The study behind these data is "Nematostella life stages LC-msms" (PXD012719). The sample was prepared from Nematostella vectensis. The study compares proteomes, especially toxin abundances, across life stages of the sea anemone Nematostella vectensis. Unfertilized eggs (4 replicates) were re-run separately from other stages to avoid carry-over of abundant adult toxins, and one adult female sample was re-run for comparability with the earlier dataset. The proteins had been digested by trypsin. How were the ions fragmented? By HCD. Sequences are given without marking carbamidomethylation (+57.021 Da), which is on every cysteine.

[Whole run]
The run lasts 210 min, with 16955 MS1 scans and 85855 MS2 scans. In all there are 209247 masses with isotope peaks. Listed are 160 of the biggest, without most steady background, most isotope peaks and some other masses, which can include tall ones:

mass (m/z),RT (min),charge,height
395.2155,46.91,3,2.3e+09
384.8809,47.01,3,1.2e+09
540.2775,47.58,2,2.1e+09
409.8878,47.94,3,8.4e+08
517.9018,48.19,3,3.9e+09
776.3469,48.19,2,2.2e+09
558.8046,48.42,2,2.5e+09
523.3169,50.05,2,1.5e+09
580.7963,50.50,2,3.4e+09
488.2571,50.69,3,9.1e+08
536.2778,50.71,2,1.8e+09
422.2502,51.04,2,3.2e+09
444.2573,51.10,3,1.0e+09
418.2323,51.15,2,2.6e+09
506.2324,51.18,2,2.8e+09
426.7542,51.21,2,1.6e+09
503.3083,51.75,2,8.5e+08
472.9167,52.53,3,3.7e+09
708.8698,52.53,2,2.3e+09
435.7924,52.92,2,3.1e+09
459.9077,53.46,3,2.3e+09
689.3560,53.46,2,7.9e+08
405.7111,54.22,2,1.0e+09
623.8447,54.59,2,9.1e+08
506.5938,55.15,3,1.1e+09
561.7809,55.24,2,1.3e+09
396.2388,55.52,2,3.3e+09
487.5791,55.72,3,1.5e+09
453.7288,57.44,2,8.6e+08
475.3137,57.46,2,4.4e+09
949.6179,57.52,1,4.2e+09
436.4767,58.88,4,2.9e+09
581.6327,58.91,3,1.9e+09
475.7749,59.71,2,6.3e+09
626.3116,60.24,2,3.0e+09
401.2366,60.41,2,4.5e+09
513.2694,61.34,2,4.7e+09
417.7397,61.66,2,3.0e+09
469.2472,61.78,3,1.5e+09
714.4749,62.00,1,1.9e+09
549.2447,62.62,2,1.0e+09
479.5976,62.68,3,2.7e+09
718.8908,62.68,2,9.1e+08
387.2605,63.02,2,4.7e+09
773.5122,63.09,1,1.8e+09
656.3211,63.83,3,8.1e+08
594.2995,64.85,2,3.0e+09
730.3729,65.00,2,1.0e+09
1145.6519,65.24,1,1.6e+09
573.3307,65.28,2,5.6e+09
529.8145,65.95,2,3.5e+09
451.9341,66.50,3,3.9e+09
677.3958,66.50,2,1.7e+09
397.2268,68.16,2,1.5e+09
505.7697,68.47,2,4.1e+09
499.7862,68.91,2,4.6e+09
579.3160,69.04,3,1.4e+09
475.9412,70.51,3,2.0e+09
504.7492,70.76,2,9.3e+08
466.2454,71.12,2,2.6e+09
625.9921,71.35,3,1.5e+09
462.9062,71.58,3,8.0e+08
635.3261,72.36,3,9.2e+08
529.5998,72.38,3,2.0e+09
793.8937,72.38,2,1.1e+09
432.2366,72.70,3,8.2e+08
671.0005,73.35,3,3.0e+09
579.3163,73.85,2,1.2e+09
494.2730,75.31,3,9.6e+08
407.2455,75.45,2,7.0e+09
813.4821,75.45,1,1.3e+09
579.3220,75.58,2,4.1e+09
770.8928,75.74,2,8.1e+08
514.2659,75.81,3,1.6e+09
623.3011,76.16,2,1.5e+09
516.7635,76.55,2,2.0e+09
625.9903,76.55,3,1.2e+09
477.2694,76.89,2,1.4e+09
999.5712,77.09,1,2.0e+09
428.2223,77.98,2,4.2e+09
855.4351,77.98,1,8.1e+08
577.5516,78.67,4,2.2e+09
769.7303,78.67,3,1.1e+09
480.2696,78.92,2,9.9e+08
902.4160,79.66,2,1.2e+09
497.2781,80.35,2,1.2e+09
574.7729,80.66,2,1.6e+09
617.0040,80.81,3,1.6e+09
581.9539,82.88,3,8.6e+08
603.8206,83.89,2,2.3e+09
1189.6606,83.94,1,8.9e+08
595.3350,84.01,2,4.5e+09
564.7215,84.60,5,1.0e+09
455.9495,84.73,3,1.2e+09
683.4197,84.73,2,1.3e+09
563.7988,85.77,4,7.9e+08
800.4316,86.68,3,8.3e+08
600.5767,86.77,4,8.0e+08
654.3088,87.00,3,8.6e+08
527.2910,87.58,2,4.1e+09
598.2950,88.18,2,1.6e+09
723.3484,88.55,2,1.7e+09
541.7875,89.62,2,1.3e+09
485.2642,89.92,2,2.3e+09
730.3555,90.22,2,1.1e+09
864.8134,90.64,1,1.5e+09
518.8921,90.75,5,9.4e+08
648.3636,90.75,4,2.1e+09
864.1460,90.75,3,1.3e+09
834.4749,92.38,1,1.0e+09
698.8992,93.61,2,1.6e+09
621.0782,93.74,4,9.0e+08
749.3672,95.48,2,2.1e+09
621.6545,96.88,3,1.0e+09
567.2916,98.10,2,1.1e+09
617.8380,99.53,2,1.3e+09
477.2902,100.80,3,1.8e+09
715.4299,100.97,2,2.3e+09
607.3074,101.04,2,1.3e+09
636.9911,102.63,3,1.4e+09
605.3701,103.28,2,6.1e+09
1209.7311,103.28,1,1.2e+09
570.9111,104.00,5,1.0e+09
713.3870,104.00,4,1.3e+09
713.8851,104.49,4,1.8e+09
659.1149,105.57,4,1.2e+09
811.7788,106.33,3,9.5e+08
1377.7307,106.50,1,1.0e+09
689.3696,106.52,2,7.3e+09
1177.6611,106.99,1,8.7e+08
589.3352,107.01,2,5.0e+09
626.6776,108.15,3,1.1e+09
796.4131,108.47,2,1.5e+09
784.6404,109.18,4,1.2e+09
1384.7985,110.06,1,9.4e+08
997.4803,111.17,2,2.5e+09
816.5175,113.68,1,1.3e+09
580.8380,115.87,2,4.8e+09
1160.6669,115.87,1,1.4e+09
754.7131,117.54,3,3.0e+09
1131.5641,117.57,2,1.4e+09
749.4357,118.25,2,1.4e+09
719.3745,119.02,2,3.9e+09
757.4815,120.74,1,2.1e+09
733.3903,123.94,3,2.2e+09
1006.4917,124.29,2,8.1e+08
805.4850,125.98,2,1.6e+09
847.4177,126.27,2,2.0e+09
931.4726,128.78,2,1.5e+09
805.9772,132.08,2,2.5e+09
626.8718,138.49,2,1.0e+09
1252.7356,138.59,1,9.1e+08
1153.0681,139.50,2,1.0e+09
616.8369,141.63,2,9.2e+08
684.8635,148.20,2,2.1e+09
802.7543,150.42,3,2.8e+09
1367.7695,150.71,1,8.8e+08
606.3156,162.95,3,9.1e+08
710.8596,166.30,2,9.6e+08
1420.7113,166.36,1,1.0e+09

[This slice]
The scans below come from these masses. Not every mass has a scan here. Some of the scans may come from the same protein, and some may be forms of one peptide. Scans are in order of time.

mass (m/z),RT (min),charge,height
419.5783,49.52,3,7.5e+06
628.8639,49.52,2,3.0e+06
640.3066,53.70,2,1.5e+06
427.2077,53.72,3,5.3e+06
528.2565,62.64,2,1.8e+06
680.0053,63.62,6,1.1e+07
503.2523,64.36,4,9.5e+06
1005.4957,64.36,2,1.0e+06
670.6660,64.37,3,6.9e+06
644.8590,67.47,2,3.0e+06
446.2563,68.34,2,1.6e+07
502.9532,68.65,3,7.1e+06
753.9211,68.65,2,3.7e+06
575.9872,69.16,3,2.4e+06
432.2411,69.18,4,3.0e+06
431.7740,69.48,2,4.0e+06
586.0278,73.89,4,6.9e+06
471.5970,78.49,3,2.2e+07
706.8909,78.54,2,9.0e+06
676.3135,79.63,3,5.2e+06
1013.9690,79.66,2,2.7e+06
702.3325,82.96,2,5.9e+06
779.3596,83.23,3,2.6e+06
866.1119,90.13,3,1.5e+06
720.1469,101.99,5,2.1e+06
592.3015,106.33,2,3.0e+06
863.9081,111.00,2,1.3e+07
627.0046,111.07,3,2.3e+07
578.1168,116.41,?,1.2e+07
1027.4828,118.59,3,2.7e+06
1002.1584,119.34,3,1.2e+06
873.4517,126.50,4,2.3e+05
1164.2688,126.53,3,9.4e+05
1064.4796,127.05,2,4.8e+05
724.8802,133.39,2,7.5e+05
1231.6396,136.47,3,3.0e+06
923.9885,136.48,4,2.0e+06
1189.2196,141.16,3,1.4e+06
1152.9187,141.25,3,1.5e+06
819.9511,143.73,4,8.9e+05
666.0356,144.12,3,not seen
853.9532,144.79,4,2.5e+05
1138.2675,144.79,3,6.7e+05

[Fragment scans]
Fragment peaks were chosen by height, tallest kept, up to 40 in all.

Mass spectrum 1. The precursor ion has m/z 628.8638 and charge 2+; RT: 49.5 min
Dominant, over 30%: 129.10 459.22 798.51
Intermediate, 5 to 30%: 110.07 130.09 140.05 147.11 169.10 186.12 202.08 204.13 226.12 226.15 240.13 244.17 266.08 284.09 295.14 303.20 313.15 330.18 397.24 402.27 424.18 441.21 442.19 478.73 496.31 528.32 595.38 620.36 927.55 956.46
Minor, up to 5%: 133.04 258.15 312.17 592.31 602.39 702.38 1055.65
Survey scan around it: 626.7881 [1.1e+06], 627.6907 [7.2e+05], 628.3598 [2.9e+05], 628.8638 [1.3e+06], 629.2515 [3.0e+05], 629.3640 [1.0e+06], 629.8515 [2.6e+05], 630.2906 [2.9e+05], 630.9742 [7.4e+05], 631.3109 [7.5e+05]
Proposed peptide: SNKEPVTVVVGK
Assignment confidence: almost certain, 99%
Other contenders: none close
Identified fragments: 147.11 y1 | 204.13 y2 | 303.20 y3 | 402.27 y4 | 602.39 y6 | 798.51 y8 | 927.55 y9 | 1055.65 y10 | 528.32 y10 2+ | 202.08 b2 | 330.18 b3 | 459.22 b4 | 129.10 y1-H2O | 130.09 y1-NH3 | 186.12 y2-H2O | 312.17 b3-H2O | 313.15 b3-NH3 | 441.21 b4-H2O | 442.19 b4-NH3 | 620.36 p-NH3 2+ | 240.13 int KE-H2O | 258.15 int KE | 397.24 int PVTV | 496.31 int PVTVV | 595.38 int PVTVVV

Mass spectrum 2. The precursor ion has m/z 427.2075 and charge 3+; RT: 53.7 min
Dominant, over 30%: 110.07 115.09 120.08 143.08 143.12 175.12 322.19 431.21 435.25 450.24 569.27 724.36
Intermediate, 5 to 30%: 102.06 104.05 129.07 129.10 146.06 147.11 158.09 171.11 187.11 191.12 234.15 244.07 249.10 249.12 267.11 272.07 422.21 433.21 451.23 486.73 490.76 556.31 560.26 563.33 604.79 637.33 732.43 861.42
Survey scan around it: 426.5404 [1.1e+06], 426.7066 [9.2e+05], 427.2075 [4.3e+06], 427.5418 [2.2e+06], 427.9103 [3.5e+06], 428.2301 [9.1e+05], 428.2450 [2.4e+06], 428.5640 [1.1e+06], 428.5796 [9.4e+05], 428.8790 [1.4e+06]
Proposed peptide: AAFEHSSVEFR
Assignment confidence: almost certain, 99%
Other contenders: none close
Identified fragments: 175.12 y1 | 322.19 y2 | 451.23 y3 | 637.33 y5 | 724.36 y6 | 861.42 y7 | 431.21 y7 2+ | 569.27 y9 2+ | 604.79 y10 2+ | 143.08 b2 | 158.09 y1-NH3 | 422.21 y7-H2O 2+ | 486.73 y8-H2O 2+ | 560.26 y9-H2O 2+ | 115.09 a2 | 187.11 int SV | 249.10 int EH-H2O | 267.11 int EH | 102.06 E immonium | 110.07 H immonium | 120.08 F immonium

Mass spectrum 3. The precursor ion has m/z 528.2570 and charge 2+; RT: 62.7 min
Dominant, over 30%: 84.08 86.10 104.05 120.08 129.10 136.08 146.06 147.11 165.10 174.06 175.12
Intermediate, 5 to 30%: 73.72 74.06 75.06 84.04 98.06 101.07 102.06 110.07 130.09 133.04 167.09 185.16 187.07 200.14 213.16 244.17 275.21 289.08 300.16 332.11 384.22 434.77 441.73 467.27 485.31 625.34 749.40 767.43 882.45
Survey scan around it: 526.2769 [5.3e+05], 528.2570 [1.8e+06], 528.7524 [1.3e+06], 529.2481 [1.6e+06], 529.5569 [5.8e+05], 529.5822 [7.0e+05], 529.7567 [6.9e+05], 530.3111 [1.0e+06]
Proposed peptide: [+42.0106]-MDSEYLKK
Assignment confidence: almost certain, 99%
Other contenders: none close
Identified fragments: 147.11 y1 | 275.21 y2 | 767.43 y6 | 384.22 y6 2+ | 882.45 y7 | 441.73 y7 2+ | 174.06 b1 | 289.08 b2 | 129.10 y1-H2O | 130.09 y1-NH3 | 146.06 a1 | 332.11 int DSE | 84.04 E-H2O immonium | 84.08 K-NH3 immonium | 86.10 L/I immonium | 102.06 E immonium | 104.05 M immonium | 136.08 Y immonium

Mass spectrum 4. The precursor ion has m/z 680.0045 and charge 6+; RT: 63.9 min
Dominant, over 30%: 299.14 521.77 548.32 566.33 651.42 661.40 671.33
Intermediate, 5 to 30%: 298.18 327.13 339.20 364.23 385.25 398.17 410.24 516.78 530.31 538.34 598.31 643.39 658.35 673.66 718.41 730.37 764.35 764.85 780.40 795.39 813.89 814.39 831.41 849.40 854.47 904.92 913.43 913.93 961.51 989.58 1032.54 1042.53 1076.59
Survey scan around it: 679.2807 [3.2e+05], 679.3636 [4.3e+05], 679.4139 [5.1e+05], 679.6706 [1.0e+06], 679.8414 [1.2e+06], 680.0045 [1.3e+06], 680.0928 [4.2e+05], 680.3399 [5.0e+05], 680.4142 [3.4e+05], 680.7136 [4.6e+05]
Proposed peptide: not identified

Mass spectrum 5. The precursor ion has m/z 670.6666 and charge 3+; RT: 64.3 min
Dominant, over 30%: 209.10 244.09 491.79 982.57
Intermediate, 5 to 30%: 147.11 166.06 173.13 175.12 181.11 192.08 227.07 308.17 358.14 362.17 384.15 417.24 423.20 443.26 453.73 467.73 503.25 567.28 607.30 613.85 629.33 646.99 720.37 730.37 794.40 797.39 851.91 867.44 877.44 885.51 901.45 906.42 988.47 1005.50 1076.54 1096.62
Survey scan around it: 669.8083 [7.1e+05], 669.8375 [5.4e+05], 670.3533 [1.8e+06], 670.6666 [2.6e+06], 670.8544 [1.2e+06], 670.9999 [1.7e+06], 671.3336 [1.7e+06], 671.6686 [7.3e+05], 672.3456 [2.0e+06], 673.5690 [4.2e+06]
Proposed peptide: AHVDFVAGHAQFTPDGNVK
Assignment confidence: almost certain, 99%
Other contenders: none close
Identified fragments: 147.11 y1 | 417.24 y4 | 629.33 y6 | 730.37 y7 | 877.44 y8 | 1076.54 y10 | 607.30 y11 2+ | 794.40 y15 2+ | 851.91 y16 2+ | 901.45 y17 2+ | 646.99 y18 3+ | 209.10 b2 | 308.17 b3 | 423.20 b4 | 797.39 b8 | 467.73 b9 2+ | 1005.50 b10 | 503.25 b10 2+ | 567.28 b11 2+ | 988.47 y9-NH3 | 181.11 a2 | 362.17 int VDF | 384.15 int PDGN

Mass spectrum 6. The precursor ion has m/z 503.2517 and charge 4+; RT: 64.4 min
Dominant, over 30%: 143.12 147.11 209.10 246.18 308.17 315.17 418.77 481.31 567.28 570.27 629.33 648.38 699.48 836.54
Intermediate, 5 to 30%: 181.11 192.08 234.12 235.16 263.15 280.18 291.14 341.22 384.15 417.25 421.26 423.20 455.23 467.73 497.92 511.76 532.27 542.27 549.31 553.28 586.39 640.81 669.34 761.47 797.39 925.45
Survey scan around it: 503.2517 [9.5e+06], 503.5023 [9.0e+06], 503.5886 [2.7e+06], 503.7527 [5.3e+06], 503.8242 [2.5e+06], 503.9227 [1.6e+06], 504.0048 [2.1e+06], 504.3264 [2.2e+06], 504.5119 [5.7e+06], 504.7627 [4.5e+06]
The same neutral mass as scan 5, at another charge and at about the same time. Recurring here: that scan's b3, b4, b8, b9 2+, b11 2+, y1, y4 and y6.
Proposed peptide: AHVDFVAGHAQFTPDGNVK
Assignment confidence: almost certain, 99%
Other contenders: none close
Identified fragments: 147.11 y1 | 246.18 y2 | 417.25 y4 | 532.27 y5 | 629.33 y6 | 315.17 y6 2+ | 209.10 b2 | 308.17 b3 | 423.20 b4 | 570.27 b5 | 669.34 b6 | 797.39 b8 | 467.73 b9 2+ | 567.28 b11 2+ | 640.81 b12 2+ | 181.11 a2 | 280.18 a3 | 542.27 a5 | 384.15 int PDGN

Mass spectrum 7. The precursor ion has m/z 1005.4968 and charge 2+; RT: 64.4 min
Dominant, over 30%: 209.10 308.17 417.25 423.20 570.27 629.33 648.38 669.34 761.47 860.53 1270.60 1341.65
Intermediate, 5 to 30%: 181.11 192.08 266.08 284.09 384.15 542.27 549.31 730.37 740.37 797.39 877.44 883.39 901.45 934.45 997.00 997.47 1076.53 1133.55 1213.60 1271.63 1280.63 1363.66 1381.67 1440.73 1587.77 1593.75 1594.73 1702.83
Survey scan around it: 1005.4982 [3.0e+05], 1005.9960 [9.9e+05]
The same neutral mass as scan 5, in a different charge state and at about the same time. The peaks in common include scan 5's b4, b8, y4, y6, y7, y8, y10 and y17 2+.
Proposed peptide: AHVDFVAGHAQFTPDGNVK
Assignment confidence: almost certain, 99%
Other contenders: none close
Identified fragments: 417.25 y4 | 629.33 y6 | 730.37 y7 | 877.44 y8 | 1076.53 y10 | 1213.60 y11 | 1270.60 y12 | 1341.65 y13 | 1440.73 y14 | 1587.77 y15 | 1702.83 y16 | 901.45 y17 2+ | 209.10 b2 | 308.17 b3 | 423.20 b4 | 570.27 b5 | 669.34 b6 | 740.37 b7 | 797.39 b8 | 934.45 b9 | 1133.55 b11 | 1280.63 b12 | 1381.67 b13 | 1593.75 b15 | 1363.66 b13-H2O | 181.11 a2 | 542.27 a5 | 997.00 p-NH3 2+ | 384.15 int PDGN

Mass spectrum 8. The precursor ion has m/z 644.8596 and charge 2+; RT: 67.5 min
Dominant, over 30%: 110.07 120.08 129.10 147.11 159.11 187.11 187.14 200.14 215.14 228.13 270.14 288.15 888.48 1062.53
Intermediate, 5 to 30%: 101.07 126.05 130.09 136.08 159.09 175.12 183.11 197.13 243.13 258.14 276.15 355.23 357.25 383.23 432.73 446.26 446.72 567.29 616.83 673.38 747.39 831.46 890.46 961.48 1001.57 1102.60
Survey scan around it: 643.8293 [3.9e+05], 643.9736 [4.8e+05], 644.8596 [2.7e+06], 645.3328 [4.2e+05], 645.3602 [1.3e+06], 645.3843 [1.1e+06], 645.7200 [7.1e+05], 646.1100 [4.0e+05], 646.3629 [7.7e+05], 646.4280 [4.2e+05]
Proposed peptide: SVTIGGTVQAVEK
Assignment confidence: almost certain, 99%
Other contenders: none close
Identified fragments: 147.11 y1 | 276.15 y2 | 446.26 y4 | 673.38 y6 | 831.46 y8 | 888.48 y9 | 1001.57 y10 | 1102.60 y11 | 187.11 b2 | 288.15 b3 | 129.10 y1-H2O | 130.09 y1-NH3 | 258.14 y2-H2O | 270.14 b3-H2O | 383.23 b4-H2O | 159.11 a2 | 187.14 int TI-CO | 197.13 int TI-H2O | 200.14 int VQ-CO | 215.14 int TI | 228.13 int VQ | 101.07 Q immonium

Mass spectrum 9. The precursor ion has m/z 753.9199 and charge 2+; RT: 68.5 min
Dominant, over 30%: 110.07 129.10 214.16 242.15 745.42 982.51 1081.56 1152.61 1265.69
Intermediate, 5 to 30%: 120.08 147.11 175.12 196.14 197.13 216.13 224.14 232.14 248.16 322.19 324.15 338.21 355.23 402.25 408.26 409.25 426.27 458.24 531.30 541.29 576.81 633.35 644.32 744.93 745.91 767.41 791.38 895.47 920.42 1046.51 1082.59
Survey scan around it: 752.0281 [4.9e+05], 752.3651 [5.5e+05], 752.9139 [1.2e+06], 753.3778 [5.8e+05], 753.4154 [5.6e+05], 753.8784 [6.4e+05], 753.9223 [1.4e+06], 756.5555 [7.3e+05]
Proposed peptide: QIIAVSGAHVELNR
Assignment confidence: almost certain, 99%
Other contenders: none close
Identified fragments: 175.12 y1 | 402.25 y3 | 767.41 y6 | 895.47 y8 | 982.51 y9 | 1081.56 y10 | 541.29 y10 2+ | 1152.61 y11 | 576.81 y11 2+ | 1265.69 y12 | 633.35 y12 2+ | 242.15 b2 | 355.23 b3 | 426.27 b4 | 224.14 b2-H2O | 338.21 b3-NH3 | 408.26 b4-H2O | 409.25 b4-NH3 | 214.16 a2 | 110.07 H immonium

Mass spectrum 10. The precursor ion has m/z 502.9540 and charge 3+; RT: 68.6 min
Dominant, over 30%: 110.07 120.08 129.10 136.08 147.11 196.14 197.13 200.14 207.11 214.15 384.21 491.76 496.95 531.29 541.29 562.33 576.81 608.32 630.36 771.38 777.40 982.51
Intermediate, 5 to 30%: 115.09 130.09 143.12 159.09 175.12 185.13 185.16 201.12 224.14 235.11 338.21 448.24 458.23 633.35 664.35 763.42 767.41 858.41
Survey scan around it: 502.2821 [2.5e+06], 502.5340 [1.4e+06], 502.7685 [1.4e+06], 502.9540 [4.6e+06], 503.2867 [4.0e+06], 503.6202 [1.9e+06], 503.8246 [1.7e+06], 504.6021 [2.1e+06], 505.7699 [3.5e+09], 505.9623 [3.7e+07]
The same neutral mass as scan 9, at another charge and at about the same time. Recurring here: that scan's y1, y6, y9, y10 2+, y11 2+ and y12 2+.
Proposed peptide: QIIAVSGAHVELNR
Assignment confidence: highly likely, 90%
Other contenders: none close
Identified fragments: 175.12 y1 | 531.29 y4 | 630.36 y5 | 767.41 y6 | 384.21 y6 2+ | 448.24 y8 2+ | 982.51 y9 | 491.76 y9 2+ | 541.29 y10 2+ | 576.81 y11 2+ | 633.35 y12 2+ | 224.14 b2-H2O | 338.21 b3-NH3 | 214.15 a2 | 496.95 p-H2O 3+ | 185.13 int IA | 110.07 H immonium

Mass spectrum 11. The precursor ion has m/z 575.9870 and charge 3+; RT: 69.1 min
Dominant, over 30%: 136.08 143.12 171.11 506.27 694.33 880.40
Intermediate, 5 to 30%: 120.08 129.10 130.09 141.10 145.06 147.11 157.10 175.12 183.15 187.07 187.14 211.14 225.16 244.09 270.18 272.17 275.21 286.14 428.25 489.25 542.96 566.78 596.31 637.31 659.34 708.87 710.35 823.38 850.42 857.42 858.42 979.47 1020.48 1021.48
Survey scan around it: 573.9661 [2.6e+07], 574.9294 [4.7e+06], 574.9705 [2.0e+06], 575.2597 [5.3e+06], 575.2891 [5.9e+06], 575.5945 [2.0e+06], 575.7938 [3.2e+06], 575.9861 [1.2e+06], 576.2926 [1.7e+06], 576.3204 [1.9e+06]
Proposed peptide: VPLVGLYTSYDKDKK
Assignment confidence: highly likely, 90%
Other contenders: none close
Identified fragments: 147.11 y1 | 275.21 y2 | 659.34 y11 2+ | 708.87 y12 2+ | 542.96 y14 3+ | 129.10 y1-H2O | 130.09 y1-NH3 | 136.08 Y immonium

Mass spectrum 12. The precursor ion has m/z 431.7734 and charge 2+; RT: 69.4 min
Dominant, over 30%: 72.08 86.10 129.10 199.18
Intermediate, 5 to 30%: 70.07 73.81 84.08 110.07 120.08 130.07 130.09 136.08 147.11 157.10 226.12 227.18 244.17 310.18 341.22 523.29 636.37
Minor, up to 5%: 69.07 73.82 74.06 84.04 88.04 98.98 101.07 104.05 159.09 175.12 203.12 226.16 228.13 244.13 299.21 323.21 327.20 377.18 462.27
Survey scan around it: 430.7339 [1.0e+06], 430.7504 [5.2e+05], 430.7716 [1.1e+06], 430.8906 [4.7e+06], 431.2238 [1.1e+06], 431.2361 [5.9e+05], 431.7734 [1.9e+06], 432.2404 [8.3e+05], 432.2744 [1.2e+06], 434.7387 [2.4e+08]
Proposed peptide: LIIGGVYK
Assignment confidence: highly likely, 90%
Other contenders: none close
Identified fragments: 147.11 y1 | 310.18 y2 | 523.29 y5 | 636.37 y6 | 227.18 b2 | 129.10 y1-H2O | 130.09 y1-NH3 | 199.18 a2 | 157.10 int GV | 228.13 int IGG | 327.20 int IGGV | 341.22 int IIGG | 377.18 int GGVY | 72.08 V immonium | 84.08 K-NH3 immonium | 86.10 L/I immonium | 136.08 Y immonium

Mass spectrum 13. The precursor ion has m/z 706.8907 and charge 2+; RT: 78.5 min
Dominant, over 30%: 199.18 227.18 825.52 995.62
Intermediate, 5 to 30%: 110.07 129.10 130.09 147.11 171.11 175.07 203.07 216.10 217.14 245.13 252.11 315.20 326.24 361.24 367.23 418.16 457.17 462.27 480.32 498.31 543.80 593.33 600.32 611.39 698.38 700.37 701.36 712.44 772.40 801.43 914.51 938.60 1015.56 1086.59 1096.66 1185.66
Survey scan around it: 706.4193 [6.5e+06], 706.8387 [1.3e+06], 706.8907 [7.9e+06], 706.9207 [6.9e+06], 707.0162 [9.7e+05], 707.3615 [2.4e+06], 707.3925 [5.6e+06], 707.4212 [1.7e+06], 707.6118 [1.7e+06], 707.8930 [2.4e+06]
Proposed peptide: DSNTGLLTLHTLK
Assignment confidence: almost certain, 99%
Other contenders: none close
Identified fragments: 147.11 y1 | 361.24 y3 | 498.31 y4 | 611.39 y5 | 712.44 y6 | 825.52 y7 | 938.60 y8 | 995.62 y9 | 1096.66 y10 | 203.07 b2 | 418.16 b4 | 129.10 y1-H2O | 130.09 y1-NH3 | 457.17 b5-H2O | 175.07 a2 | 698.38 p-NH3 2+ | 110.07 H immonium

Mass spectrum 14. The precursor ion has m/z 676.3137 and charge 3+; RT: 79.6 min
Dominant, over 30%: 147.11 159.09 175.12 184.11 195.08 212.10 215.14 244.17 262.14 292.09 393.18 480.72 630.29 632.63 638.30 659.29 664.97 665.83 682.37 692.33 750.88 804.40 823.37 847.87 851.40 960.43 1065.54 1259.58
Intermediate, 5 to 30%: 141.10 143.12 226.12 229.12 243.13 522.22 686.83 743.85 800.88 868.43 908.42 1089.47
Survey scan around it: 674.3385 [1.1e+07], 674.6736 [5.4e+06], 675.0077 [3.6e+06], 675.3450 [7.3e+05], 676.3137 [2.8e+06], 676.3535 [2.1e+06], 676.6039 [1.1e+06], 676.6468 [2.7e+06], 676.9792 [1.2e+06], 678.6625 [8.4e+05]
Proposed peptide: NPNTNNLGLEHMGIEMDK
Assignment confidence: almost certain, 99%
Other contenders: none close
Identified fragments: 147.11 y1 | 262.14 y2 | 393.18 y3 | 522.22 y4 | 692.33 y6 | 823.37 y7 | 960.43 y8 | 480.72 y8 2+ | 1089.47 y9 | 1259.58 y11 | 630.29 y11 2+ | 686.83 y12 2+ | 743.85 y13 2+ | 800.88 y14 2+ | 851.40 y15 2+ | 908.42 y16 2+ | 638.30 y17 3+ | 212.10 b2 | 195.08 b2-NH3 | 184.11 a2 | 215.14 int LE-CO | 243.13 int LE

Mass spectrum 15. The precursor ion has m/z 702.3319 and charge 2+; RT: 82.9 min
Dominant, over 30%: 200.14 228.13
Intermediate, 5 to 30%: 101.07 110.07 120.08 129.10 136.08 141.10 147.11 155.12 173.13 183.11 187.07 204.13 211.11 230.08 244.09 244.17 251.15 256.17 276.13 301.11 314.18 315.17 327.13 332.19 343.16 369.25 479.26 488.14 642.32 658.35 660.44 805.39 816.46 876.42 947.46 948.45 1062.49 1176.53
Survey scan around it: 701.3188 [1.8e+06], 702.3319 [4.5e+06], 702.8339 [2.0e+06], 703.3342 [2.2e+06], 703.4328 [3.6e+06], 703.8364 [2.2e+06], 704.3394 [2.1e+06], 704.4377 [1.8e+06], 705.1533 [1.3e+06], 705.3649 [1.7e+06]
Proposed peptide: NLNDAAYYFQGK
Assignment confidence: almost certain, 99%
Other contenders: none close
Identified fragments: 147.11 y1 | 204.13 y2 | 332.19 y3 | 479.26 y4 | 642.32 y5 | 805.39 y6 | 876.42 y7 | 947.46 y8 | 1062.49 y9 | 1176.53 y10 | 228.13 b2 | 129.10 y1-H2O | 315.17 y3-NH3 | 211.11 b2-NH3 | 200.14 a2 | 314.18 a3 | 187.07 int DA | 230.08 int ND | 276.13 int FQ | 301.11 int NDA | 327.13 int YY | 343.16 int LND | 101.07 Q immonium | 120.08 F immonium | 136.08 Y immonium

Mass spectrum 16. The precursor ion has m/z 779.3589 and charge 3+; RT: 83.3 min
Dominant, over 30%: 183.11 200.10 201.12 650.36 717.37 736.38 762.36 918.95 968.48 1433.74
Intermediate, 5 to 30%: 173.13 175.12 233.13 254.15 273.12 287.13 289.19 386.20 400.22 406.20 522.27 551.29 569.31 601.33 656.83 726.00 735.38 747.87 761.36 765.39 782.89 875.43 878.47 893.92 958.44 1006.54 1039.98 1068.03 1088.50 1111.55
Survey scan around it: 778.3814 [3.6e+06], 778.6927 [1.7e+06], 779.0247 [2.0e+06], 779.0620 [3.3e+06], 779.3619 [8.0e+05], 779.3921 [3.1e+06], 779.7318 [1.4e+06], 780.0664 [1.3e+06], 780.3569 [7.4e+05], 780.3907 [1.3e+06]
Proposed peptide: GTPYEYEGPREESGIVEYMK as its M+2 isotope
Assignment confidence: highly likely, 90%
Other contenders: none close
Identified fragments: 747.87 y13 2+ | 893.92 y15 2+ | 958.44 y16 2+ | 1039.98 y17 2+ | 1088.50 y18 2+ | 726.00 y18 3+ | 765.39 y6-NH3

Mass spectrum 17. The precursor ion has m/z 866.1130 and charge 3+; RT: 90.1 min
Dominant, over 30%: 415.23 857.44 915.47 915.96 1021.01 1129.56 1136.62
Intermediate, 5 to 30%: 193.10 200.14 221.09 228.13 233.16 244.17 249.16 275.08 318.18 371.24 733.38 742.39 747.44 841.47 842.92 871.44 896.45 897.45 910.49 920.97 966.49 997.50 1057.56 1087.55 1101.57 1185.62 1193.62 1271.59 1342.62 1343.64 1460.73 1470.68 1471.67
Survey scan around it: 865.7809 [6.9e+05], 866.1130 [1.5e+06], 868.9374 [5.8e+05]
Proposed peptide: GGPPPRGPPANMPGINTLEMPVPGNK as its M+1 isotope
Assignment confidence: about even, 60%
Other contenders: other - about even, 40%
Identified fragments: 318.18 y3 | 415.23 y4 | 742.39 y7 | 871.44 y8 | 1129.56 b12 | 966.49 y9-H2O | 1101.57 a12

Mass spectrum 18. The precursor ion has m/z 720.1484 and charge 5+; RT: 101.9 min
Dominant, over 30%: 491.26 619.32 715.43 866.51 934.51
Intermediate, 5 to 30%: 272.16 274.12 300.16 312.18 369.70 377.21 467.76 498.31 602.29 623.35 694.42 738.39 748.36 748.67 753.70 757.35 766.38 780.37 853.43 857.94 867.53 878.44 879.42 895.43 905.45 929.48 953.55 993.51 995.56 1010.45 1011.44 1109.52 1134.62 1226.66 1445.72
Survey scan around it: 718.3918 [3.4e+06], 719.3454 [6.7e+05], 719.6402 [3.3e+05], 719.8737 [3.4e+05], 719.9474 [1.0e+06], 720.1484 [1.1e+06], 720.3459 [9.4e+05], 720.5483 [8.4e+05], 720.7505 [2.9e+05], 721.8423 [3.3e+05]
Proposed peptide: NPNTNNLGLEHMGIEMDKGGHIIVDEFQNTTR as its M+2 isotope
Assignment confidence: more likely than not, 75%
Other contenders: other - less likely, 25%
Identified fragments: 377.21 y3 | 491.26 y4 | 619.32 y5 | 766.38 y6 | 895.43 y7 | 1010.45 y8 | 1109.52 y9 | 857.94 y15 2+ | 602.29 y5-NH3 | 300.16 int GLE

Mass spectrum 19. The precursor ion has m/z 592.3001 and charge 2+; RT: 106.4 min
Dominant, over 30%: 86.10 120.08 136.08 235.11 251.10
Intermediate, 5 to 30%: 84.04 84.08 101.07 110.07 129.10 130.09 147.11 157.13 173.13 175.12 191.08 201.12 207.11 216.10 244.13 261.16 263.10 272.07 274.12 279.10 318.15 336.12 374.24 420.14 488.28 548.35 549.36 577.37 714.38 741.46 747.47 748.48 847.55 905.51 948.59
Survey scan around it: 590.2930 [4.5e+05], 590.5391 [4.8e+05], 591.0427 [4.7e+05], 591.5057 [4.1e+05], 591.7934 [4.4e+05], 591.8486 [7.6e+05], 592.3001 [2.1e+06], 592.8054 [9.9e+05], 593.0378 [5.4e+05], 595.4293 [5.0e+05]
Proposed peptide: DYGFDVILNK
Assignment confidence: highly likely, 90%
Other contenders: none close
Identified fragments: 147.11 y1 | 261.16 y2 | 374.24 y3 | 905.51 y8 | 279.10 b2 | 336.12 b3 | 129.10 y1-H2O | 130.09 y1-NH3 | 244.13 y2-NH3 | 251.10 a2 | 235.11 int FD-CO | 263.10 int FD | 84.08 K-NH3 immonium | 86.10 L/I immonium | 120.08 F immonium | 136.08 Y immonium

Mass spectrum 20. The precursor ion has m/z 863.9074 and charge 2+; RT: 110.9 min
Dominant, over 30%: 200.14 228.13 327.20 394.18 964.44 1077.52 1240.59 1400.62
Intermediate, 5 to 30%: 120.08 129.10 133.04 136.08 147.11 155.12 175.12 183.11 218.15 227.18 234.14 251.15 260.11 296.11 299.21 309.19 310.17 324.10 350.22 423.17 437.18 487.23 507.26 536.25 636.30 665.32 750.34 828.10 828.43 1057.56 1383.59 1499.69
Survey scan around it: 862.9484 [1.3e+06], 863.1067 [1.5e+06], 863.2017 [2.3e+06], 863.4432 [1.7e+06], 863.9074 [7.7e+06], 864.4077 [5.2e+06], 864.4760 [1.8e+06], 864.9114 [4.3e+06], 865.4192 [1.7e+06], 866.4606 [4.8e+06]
Proposed peptide: NLVCYLVDNELCSK
Assignment confidence: almost certain, 99%
Other contenders: none close
Identified fragments: 147.11 y1 | 234.14 y2 | 394.18 y3 | 507.26 y4 | 636.30 y5 | 750.34 y6 | 964.44 y8 | 1077.52 y9 | 1240.59 y10 | 1400.62 y11 | 1499.69 y12 | 228.13 b2 | 327.20 b3 | 487.23 b4 | 129.10 y1-H2O | 1383.59 y11-NH3 | 309.19 b3-H2O | 310.17 b3-NH3 | 200.14 a2 | 299.21 a3 | 260.11 int VC | 296.11 int CY-CO | 324.10 int CY | 423.17 int VCY | 437.18 int CYL | 536.25 int LVCY | 133.04 C(cam) immonium | 136.08 Y immonium

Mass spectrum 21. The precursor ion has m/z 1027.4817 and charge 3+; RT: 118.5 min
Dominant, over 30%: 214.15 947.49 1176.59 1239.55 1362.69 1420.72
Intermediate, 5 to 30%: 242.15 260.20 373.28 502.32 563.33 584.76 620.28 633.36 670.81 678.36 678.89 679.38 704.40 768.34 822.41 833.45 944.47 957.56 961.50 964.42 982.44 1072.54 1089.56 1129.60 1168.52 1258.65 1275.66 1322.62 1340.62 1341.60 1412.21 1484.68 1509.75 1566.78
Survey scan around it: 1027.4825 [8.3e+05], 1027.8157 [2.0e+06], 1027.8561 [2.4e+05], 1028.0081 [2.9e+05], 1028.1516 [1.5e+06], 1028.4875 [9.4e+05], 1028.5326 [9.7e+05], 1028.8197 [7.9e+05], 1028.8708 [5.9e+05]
Proposed peptide: AAIHGLDGSCWATSSGFSVSQQEAMELLK
Assignment confidence: almost certain, 99%
Other contenders: none close
Identified fragments: 260.20 y2 | 373.28 y3 | 502.32 y4 | 633.36 y5 | 704.40 y6 | 833.45 y7 | 961.50 y8 | 1089.56 y9 | 1176.59 y10 | 1275.66 y11 | 1362.69 y12 | 1509.75 y13 | 1566.78 y14 | 563.33 b6 | 678.36 b7 | 822.41 b9 | 982.44 b10 | 1168.52 b11 | 584.76 b11 2+ | 1239.55 b12 | 620.28 b12 2+ | 1340.62 b13 | 670.81 b13 2+ | 944.47 y8-NH3 | 1072.54 y9-NH3 | 1258.65 y11-NH3 | 964.42 b10-H2O

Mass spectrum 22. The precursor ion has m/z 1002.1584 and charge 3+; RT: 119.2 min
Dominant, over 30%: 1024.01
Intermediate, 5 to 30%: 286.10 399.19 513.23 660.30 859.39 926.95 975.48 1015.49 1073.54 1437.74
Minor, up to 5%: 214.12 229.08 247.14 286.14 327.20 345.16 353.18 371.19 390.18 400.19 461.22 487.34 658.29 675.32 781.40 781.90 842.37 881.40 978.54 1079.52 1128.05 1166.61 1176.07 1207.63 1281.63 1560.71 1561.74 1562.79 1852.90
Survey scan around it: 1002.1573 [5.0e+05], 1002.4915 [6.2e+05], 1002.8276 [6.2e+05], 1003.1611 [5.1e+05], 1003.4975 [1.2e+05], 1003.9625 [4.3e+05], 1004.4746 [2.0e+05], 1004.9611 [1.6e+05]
Proposed peptide: [+42.0106]-ADGLNFQAVPPPSNTATDTSSAFADALKR
Assignment confidence: highly likely, 90%
Other contenders: none close
Identified fragments: 487.34 y4 | 978.54 y9 | 1166.61 y11 | 1281.63 y12 | 1852.90 y18 | 926.95 y18 2+ | 975.48 y19 2+ | 1024.01 y20 2+ | 1073.54 y21 2+ | 229.08 b2 | 286.10 b3 | 399.19 b4 | 513.23 b5 | 660.30 b6 | 859.39 b8 | 1015.49 y20-NH3 2+ | 842.37 b8-NH3 | 371.19 a4 | 390.18 int NFQ | 461.22 int NFQA

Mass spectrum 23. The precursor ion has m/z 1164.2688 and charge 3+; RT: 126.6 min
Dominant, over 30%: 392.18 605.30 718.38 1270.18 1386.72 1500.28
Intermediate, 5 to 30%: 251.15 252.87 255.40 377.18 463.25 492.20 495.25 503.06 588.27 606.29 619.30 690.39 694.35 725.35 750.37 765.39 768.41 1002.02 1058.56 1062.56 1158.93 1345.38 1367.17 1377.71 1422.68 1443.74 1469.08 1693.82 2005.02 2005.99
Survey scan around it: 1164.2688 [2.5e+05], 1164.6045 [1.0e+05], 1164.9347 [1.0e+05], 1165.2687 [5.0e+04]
Proposed peptide: LDYVNIPTVVFSHPTIGTIGLTEEQAAQQYGK as its M+1 isotope
Assignment confidence: highly likely, 90%
Other contenders: none close
Identified fragments: 495.25 y4 | 694.35 y6 | 765.39 y7 | 1422.68 y13 | 1693.82 y16 | 2005.02 y19 | 1386.72 y26 2+ | 1500.28 y28 2+ | 392.18 b3 | 605.30 b5 | 718.38 b6 | 606.29 y5-NH3 | 1062.56 y20-H2O 2+ | 1377.71 y26-H2O 2+ | 588.27 b5-NH3 | 377.18 int YVN

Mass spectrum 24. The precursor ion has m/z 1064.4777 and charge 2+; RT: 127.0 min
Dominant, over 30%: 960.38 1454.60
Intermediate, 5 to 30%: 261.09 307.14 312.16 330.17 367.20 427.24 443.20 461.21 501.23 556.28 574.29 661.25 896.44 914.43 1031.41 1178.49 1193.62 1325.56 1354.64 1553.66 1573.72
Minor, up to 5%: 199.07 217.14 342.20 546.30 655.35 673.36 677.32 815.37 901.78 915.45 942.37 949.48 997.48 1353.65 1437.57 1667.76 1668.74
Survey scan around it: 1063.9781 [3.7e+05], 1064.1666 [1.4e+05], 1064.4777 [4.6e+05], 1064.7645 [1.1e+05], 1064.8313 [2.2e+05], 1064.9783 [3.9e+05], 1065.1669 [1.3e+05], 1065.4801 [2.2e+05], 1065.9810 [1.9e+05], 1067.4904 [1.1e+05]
Proposed peptide: ESLMLVEFFAP[+15.9949]WCGHCK as its M+1 isotope
Assignment confidence: about even, 50%
Other contenders: ESLMLVEFFAPW[+15.9949]CGHCK as its M+1 isotope - less likely, 25%; other - less likely, 25%
Positional isomers that this scan does not fully resolve.
Identified fragments (top candidate): 307.14 y2 | 501.23 y4 | 661.25 y5 | 960.38 y7 | 1031.41 y8 | 1178.49 y9 | 1325.56 y10 | 1454.60 y11 | 1553.66 y12 | 330.17 b3 | 461.21 b4 | 574.29 b5 | 673.36 b6 | 949.48 b8 | 1437.57 y11-NH3 | 199.07 b2-H2O | 312.16 b3-H2O | 443.20 b4-H2O | 556.28 b5-H2O | 655.35 b6-H2O | 546.30 a5 | 342.20 int LVE

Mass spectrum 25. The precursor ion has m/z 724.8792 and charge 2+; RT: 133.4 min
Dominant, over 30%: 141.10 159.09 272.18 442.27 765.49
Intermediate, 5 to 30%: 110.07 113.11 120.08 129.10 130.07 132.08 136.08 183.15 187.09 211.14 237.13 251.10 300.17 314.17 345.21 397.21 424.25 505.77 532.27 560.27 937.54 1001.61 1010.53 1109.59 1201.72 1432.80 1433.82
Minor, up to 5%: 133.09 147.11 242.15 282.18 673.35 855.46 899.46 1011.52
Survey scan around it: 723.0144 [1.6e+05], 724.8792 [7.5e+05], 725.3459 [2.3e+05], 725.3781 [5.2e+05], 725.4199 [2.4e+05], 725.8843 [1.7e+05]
Proposed peptide: unidentified

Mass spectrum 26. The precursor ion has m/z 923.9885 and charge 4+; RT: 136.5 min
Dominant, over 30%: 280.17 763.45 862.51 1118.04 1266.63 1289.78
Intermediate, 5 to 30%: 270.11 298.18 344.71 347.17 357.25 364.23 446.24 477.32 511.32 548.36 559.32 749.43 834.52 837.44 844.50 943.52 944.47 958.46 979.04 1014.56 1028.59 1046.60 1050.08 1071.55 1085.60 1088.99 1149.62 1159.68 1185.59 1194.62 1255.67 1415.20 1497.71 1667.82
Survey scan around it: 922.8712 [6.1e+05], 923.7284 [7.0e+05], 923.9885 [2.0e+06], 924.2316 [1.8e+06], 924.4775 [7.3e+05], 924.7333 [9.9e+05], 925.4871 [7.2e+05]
Proposed peptide: HILIATGGVPSLPSIPGFEHGITSDGFFELEDLPK as its M+2 isotope
Assignment confidence: highly likely, 90%
Other contenders: none close
Identified fragments: 357.25 y3 | 1194.62 y10 | 1497.71 y13 | 1667.82 y15 | 1118.04 y20 2+ | 1266.63 y23 2+ | 1415.20 y26 2+ | 364.23 b3 | 477.32 b4 | 548.36 b5 | 763.45 b8 | 862.51 b9 | 1046.60 b11 | 1159.68 b12 | 958.46 y17-H2O 2+ | 344.71 b7-H2O 2+ | 844.50 b9-H2O | 1028.59 b11-H2O | 834.52 a9 | 280.17 int PSL-H2O | 298.18 int PSL

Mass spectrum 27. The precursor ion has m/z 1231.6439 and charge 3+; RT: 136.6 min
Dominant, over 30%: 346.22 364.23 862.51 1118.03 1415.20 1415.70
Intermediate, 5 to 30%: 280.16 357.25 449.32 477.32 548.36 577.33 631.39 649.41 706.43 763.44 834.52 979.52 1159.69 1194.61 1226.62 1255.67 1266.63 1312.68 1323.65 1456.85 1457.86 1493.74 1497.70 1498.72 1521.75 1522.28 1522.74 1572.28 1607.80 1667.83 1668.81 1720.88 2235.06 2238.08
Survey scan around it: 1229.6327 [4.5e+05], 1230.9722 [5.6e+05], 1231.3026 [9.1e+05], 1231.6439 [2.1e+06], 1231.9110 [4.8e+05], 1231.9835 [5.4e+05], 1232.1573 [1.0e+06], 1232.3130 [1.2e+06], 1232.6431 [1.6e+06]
Proposed peptide: HILIATGGVPSLPSIPGFEHGITSDGFFELEDLPK as its M+2 isotope
Assignment confidence: highly likely, 90%
Other contenders: none close
Identified fragments: 357.25 y3 | 1194.61 y10 | 1497.70 y13 | 1667.83 y15 | 2235.06 y20 | 1118.03 y20 2+ | 1266.63 y23 2+ | 1415.20 y26 2+ | 1521.75 y29 2+ | 1572.28 y30 2+ | 1607.80 y31 2+ | 1720.88 y33 2+ | 364.23 b3 | 477.32 b4 | 548.36 b5 | 649.41 b6 | 706.43 b7 | 763.44 b8 | 862.51 b9 | 1159.69 b12 | 1456.85 b15 | 346.22 b3-H2O | 631.39 b6-H2O | 449.32 a4 | 834.52 a9 | 1415.70 y26 2+ iso1 | 1457.86 b15 iso1

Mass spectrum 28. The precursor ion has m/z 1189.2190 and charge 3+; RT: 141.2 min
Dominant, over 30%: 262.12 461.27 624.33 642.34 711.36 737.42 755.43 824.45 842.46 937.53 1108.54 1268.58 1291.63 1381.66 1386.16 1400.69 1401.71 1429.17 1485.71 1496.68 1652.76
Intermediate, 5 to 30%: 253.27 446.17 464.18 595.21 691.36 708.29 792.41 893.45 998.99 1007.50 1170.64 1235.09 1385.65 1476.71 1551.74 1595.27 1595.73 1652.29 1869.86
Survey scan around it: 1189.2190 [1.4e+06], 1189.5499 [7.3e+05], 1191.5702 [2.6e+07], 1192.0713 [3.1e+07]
Proposed peptide: NFDSMLSGMLTEEIKDSGIDLCTNTTTEQVSK as its M+1 isotope
Assignment confidence: almost certain, 99%
Other contenders: none close
Identified fragments: 461.27 y4 | 691.36 y6 | 792.41 y7 | 893.45 y8 | 1007.50 y9 | 1108.54 y10 | 1268.58 y11 | 1381.66 y12 | 1496.68 y13 | 998.99 y18 2+ | 1235.09 y22 2+ | 1291.63 y23 2+ | 1385.65 y25 2+ | 1429.17 y26 2+ | 1485.71 y27 2+ | 1652.29 y30 2+ | 262.12 b2 | 464.18 b4 | 595.21 b5 | 708.29 b6 | 1476.71 y27-H2O 2+ | 446.17 b4-H2O

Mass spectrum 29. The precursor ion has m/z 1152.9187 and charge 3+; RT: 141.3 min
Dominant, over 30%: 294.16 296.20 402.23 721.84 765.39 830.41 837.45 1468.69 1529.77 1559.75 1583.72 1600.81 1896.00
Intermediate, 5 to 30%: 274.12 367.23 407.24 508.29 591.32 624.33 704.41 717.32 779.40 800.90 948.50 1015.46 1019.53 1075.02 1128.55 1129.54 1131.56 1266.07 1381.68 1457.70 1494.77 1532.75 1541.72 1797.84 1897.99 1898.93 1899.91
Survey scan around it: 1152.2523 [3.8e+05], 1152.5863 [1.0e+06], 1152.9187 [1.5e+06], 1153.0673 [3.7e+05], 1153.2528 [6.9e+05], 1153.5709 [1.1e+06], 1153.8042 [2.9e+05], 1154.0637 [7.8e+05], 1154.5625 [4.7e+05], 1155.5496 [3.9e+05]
Proposed peptide: ICEEGKIPDSLMSVPVVAPGEQVIEMMIPASK as its M+2 isotope
Assignment confidence: highly likely, 90%
Other contenders: none close
Identified fragments: 402.23 y4 | 1019.53 y9 | 1529.77 y14 | 765.39 y14 2+ | 1600.81 y15 | 800.90 y15 2+ | 1896.00 y18 | 948.50 y18 2+ | 274.12 b2 | 717.32 b6 | 830.41 b7 | 1129.54 b10 | 1559.75 b14 | 721.84 b13-H2O 2+ | 1541.72 b14-H2O | 296.20 int VPV | 367.23 int PVVA | 624.33 int PGEQVI

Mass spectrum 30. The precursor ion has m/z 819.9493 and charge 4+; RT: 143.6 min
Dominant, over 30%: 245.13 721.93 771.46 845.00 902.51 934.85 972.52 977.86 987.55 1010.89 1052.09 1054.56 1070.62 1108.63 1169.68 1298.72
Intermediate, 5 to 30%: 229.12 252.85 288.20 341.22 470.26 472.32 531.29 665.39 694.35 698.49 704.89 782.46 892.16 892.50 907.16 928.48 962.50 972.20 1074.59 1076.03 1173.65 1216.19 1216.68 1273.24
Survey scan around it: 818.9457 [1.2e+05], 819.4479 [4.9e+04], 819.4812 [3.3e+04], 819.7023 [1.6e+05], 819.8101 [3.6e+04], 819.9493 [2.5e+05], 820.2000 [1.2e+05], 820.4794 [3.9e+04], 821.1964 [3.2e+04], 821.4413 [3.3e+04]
Proposed peptide: LMVEEELSKIEGLDFVIVRPAIVYGLADR as its M+2 isotope
Assignment confidence: almost certain, 99%
Other contenders: none close
Identified fragments: 531.29 y5 | 694.35 y6 | 1074.59 y10 | 665.39 y12 2+ | 721.93 y13 2+ | 771.46 y14 2+ | 845.00 y15 2+ | 902.51 y16 2+ | 987.55 y18 2+ | 1052.09 y19 2+ | 1108.63 y20 2+ | 1216.19 y22 2+ | 934.85 y25 3+ | 977.86 y26 3+ | 1010.89 y27 3+ | 1054.56 y28 3+ | 245.13 b2 | 972.20 b26 3+ | 229.12 int VE

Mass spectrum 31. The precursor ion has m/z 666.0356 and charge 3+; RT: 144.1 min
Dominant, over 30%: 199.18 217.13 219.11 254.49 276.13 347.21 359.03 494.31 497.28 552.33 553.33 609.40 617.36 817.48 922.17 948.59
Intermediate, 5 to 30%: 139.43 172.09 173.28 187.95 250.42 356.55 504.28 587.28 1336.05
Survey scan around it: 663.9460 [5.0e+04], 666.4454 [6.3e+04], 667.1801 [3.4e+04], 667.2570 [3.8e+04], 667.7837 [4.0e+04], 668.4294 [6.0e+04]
Proposed peptide: AFGVIGGYIAGTASLIDTIR as its M+1 isotope
Assignment confidence: highly likely, 90%
Other contenders: none close
Identified fragments: 504.28 y4 | 617.36 y5 | 817.48 y7 | 219.11 b2 | 276.13 b3

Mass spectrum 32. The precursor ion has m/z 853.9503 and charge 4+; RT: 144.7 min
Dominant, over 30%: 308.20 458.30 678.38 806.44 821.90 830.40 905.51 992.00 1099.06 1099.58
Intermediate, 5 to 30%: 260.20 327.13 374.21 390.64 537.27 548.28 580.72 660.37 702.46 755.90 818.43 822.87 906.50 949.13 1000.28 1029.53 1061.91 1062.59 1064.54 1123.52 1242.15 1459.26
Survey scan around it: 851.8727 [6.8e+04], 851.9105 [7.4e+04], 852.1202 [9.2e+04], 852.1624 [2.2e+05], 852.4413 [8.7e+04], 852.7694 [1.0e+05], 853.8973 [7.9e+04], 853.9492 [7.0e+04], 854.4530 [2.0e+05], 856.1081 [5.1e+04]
Proposed peptide: NDPPIPLAIVDATIESELAQKYEVQGYPTLK
Assignment confidence: highly likely, 90%
Other contenders: none close
Identified fragments: 260.20 y2 | 458.30 y4 | 678.38 y6 | 806.44 y7 | 905.51 y8 | 992.00 y17 2+ | 1099.06 y19 2+ | 1061.91 y29 3+ | 327.13 b3 | 537.27 b5 | 818.43 b8 | 660.37 y6-H2O | 1099.58 b21-H2O 2+ | 308.20 int PPI

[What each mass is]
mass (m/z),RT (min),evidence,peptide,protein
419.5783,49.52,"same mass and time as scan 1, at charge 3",SNKEPVTVVVGK,Protein disulfide-isomerase (A7STM8)
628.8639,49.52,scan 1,SNKEPVTVVVGK,Protein disulfide-isomerase (A7STM8)
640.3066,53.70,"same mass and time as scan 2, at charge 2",AAFEHSSVEFR,NAD-dependent epimerase/dehydratase domain-containing protein (A7RUD0)
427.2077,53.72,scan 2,AAFEHSSVEFR,NAD-dependent epimerase/dehydratase domain-containing protein (A7RUD0)
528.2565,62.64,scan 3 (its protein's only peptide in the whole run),[+42.0106]-MDSEYLKK,DPY30 domain-containing protein 1 (A7RSS0) (rests on one peptide)
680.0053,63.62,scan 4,unlabelled,-
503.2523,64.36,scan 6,AHVDFVAGHAQFTPDGNVK,Glutathione reductase (A7RYC0)
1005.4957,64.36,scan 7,AHVDFVAGHAQFTPDGNVK,Glutathione reductase (A7RYC0)
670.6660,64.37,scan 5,AHVDFVAGHAQFTPDGNVK,Glutathione reductase (A7RYC0)
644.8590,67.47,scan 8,SVTIGGTVQAVEK,K Homology domain-containing protein (A7SDL7)
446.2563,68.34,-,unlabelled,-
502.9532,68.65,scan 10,QIIAVSGAHVELNR,K Homology domain-containing protein (A7SDL7)
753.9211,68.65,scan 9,QIIAVSGAHVELNR,K Homology domain-containing protein (A7SDL7)
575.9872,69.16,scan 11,VPLVGLYTSYDKDKK,Protein disulfide-isomerase (A7STM8)
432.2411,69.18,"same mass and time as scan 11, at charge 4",VPLVGLYTSYDKDKK,Protein disulfide-isomerase (A7STM8)
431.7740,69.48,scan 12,LIIGGVYK,NAD-dependent epimerase/dehydratase domain-containing protein (A7RUD0)
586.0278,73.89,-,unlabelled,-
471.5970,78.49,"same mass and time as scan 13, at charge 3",DSNTGLLTLHTLK,Glutathione reductase (A7RYC0)
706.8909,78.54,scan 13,DSNTGLLTLHTLK,Glutathione reductase (A7RYC0)
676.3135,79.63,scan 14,NPNTNNLGLEHMGIEMDK,Glutathione reductase (A7RYC0)
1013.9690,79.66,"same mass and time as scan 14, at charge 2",NPNTNNLGLEHMGIEMDK,Glutathione reductase (A7RYC0)
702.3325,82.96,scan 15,NLNDAAYYFQGK,Prefoldin subunit 5 (A7RUT5)
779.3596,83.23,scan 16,GTPYEYEGPREESGIVEYMK as its M+2 isotope,Protein disulfide-isomerase (A7STM8)
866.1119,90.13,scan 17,GGPPPRGPPANMPGINTLEMPVPGNK as its M+1 isotope (uncertain),"K Homology domain-containing protein (A7SDL7), if the peptide is right"
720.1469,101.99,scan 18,NPNTNNLGLEHMGIEMDKGGHIIVDEFQNTTR as its M+2 isotope (uncertain),"Glutathione reductase (A7RYC0), if the peptide is right"
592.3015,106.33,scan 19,DYGFDVILNK,Glutathione reductase (A7RYC0)
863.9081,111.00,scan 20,NLVCYLVDNELCSK,NAD-dependent epimerase/dehydratase domain-containing protein (A7RUD0)
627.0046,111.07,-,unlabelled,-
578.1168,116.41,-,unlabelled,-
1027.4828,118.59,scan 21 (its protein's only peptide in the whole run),AAIHGLDGSCWATSSGFSVSQQEAMELLK,Profilin (A7SIX3) (rests on one peptide)
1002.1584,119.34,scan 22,[+42.0106]-ADGLNFQAVPPPSNTATDTSSAFADALKR,K Homology domain-containing protein (A7SDL7)
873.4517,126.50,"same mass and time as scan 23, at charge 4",LDYVNIPTVVFSHPTIGTIGLTEEQAAQQYGK as its M+1 isotope,Glutathione reductase (A7RYC0)
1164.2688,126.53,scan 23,LDYVNIPTVVFSHPTIGTIGLTEEQAAQQYGK as its M+1 isotope,Glutathione reductase (A7RYC0)
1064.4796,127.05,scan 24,ESLMLVEFFAP[+15.9949]WCGHCK as its M+1 isotope (only a guess),"Protein disulfide-isomerase (A7STM8), if the peptide is right"
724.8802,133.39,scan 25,unlabelled,-
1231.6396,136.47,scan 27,HILIATGGVPSLPSIPGFEHGITSDGFFELEDLPK as its M+2 isotope,Glutathione reductase (A7RYC0)
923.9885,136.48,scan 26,HILIATGGVPSLPSIPGFEHGITSDGFFELEDLPK as its M+2 isotope,Glutathione reductase (A7RYC0)
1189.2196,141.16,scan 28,NFDSMLSGMLTEEIKDSGIDLCTNTTTEQVSK as its M+1 isotope,Glutathione reductase (A7RYC0)
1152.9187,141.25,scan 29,ICEEGKIPDSLMSVPVVAPGEQVIEMMIPASK as its M+2 isotope,K Homology domain-containing protein (A7SDL7)
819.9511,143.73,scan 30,LMVEEELSKIEGLDFVIVRPAIVYGLADR as its M+2 isotope,NAD-dependent epimerase/dehydratase domain-containing protein (A7RUD0)
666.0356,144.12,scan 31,AFGVIGGYIAGTASLIDTIR as its M+1 isotope,5-aminolevulinate synthase (A7RQQ4)
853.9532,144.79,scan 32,NDPPIPLAIVDATIESELAQKYEVQGYPTLK,Protein disulfide-isomerase (A7STM8)
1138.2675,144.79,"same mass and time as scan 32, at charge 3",NDPPIPLAIVDATIESELAQKYEVQGYPTLK,Protein disulfide-isomerase (A7STM8)

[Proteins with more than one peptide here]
- Scans 1, 11, 16 and 32: 4 peptides of Protein disulfide-isomerase (NEMVEDRAFT_v1g193399, A7STM8). These scans cover residues 145-164, 225-255, 392-406 and 522-533 of its 646 residues. Scan 24 may belong here too.
- Scans 2, 12, 20 and 30: 4 peptides of NAD-dependent epimerase/dehydratase domain-containing protein (NEMVEDRAFT_v1g182064, A7RUD0). These scans cover residues 19-32, 52-62, 157-185 and 192-199 of its 368 residues.
- Scans 5, 6, 7, 13, 14, 19, 23, 26, 27 and 28: 7 peptides of Glutathione reductase (NEMVEDRAFT_v1g164144, A7RYC0). These scans cover residues 70-79, 107-125, 135-169, 206-250, 271-288 and 341-372 of its 457 residues. Scan 18 may belong here too.
- Scans 8, 9, 10, 22 and 29: 4 peptides of K Homology domain-containing protein (NEMVEDRAFT_v1g244532, A7SDL7). These scans cover residues 2-30, 207-219, 227-258 and 461-474 of its 688 residues. Scan 17 may belong here too.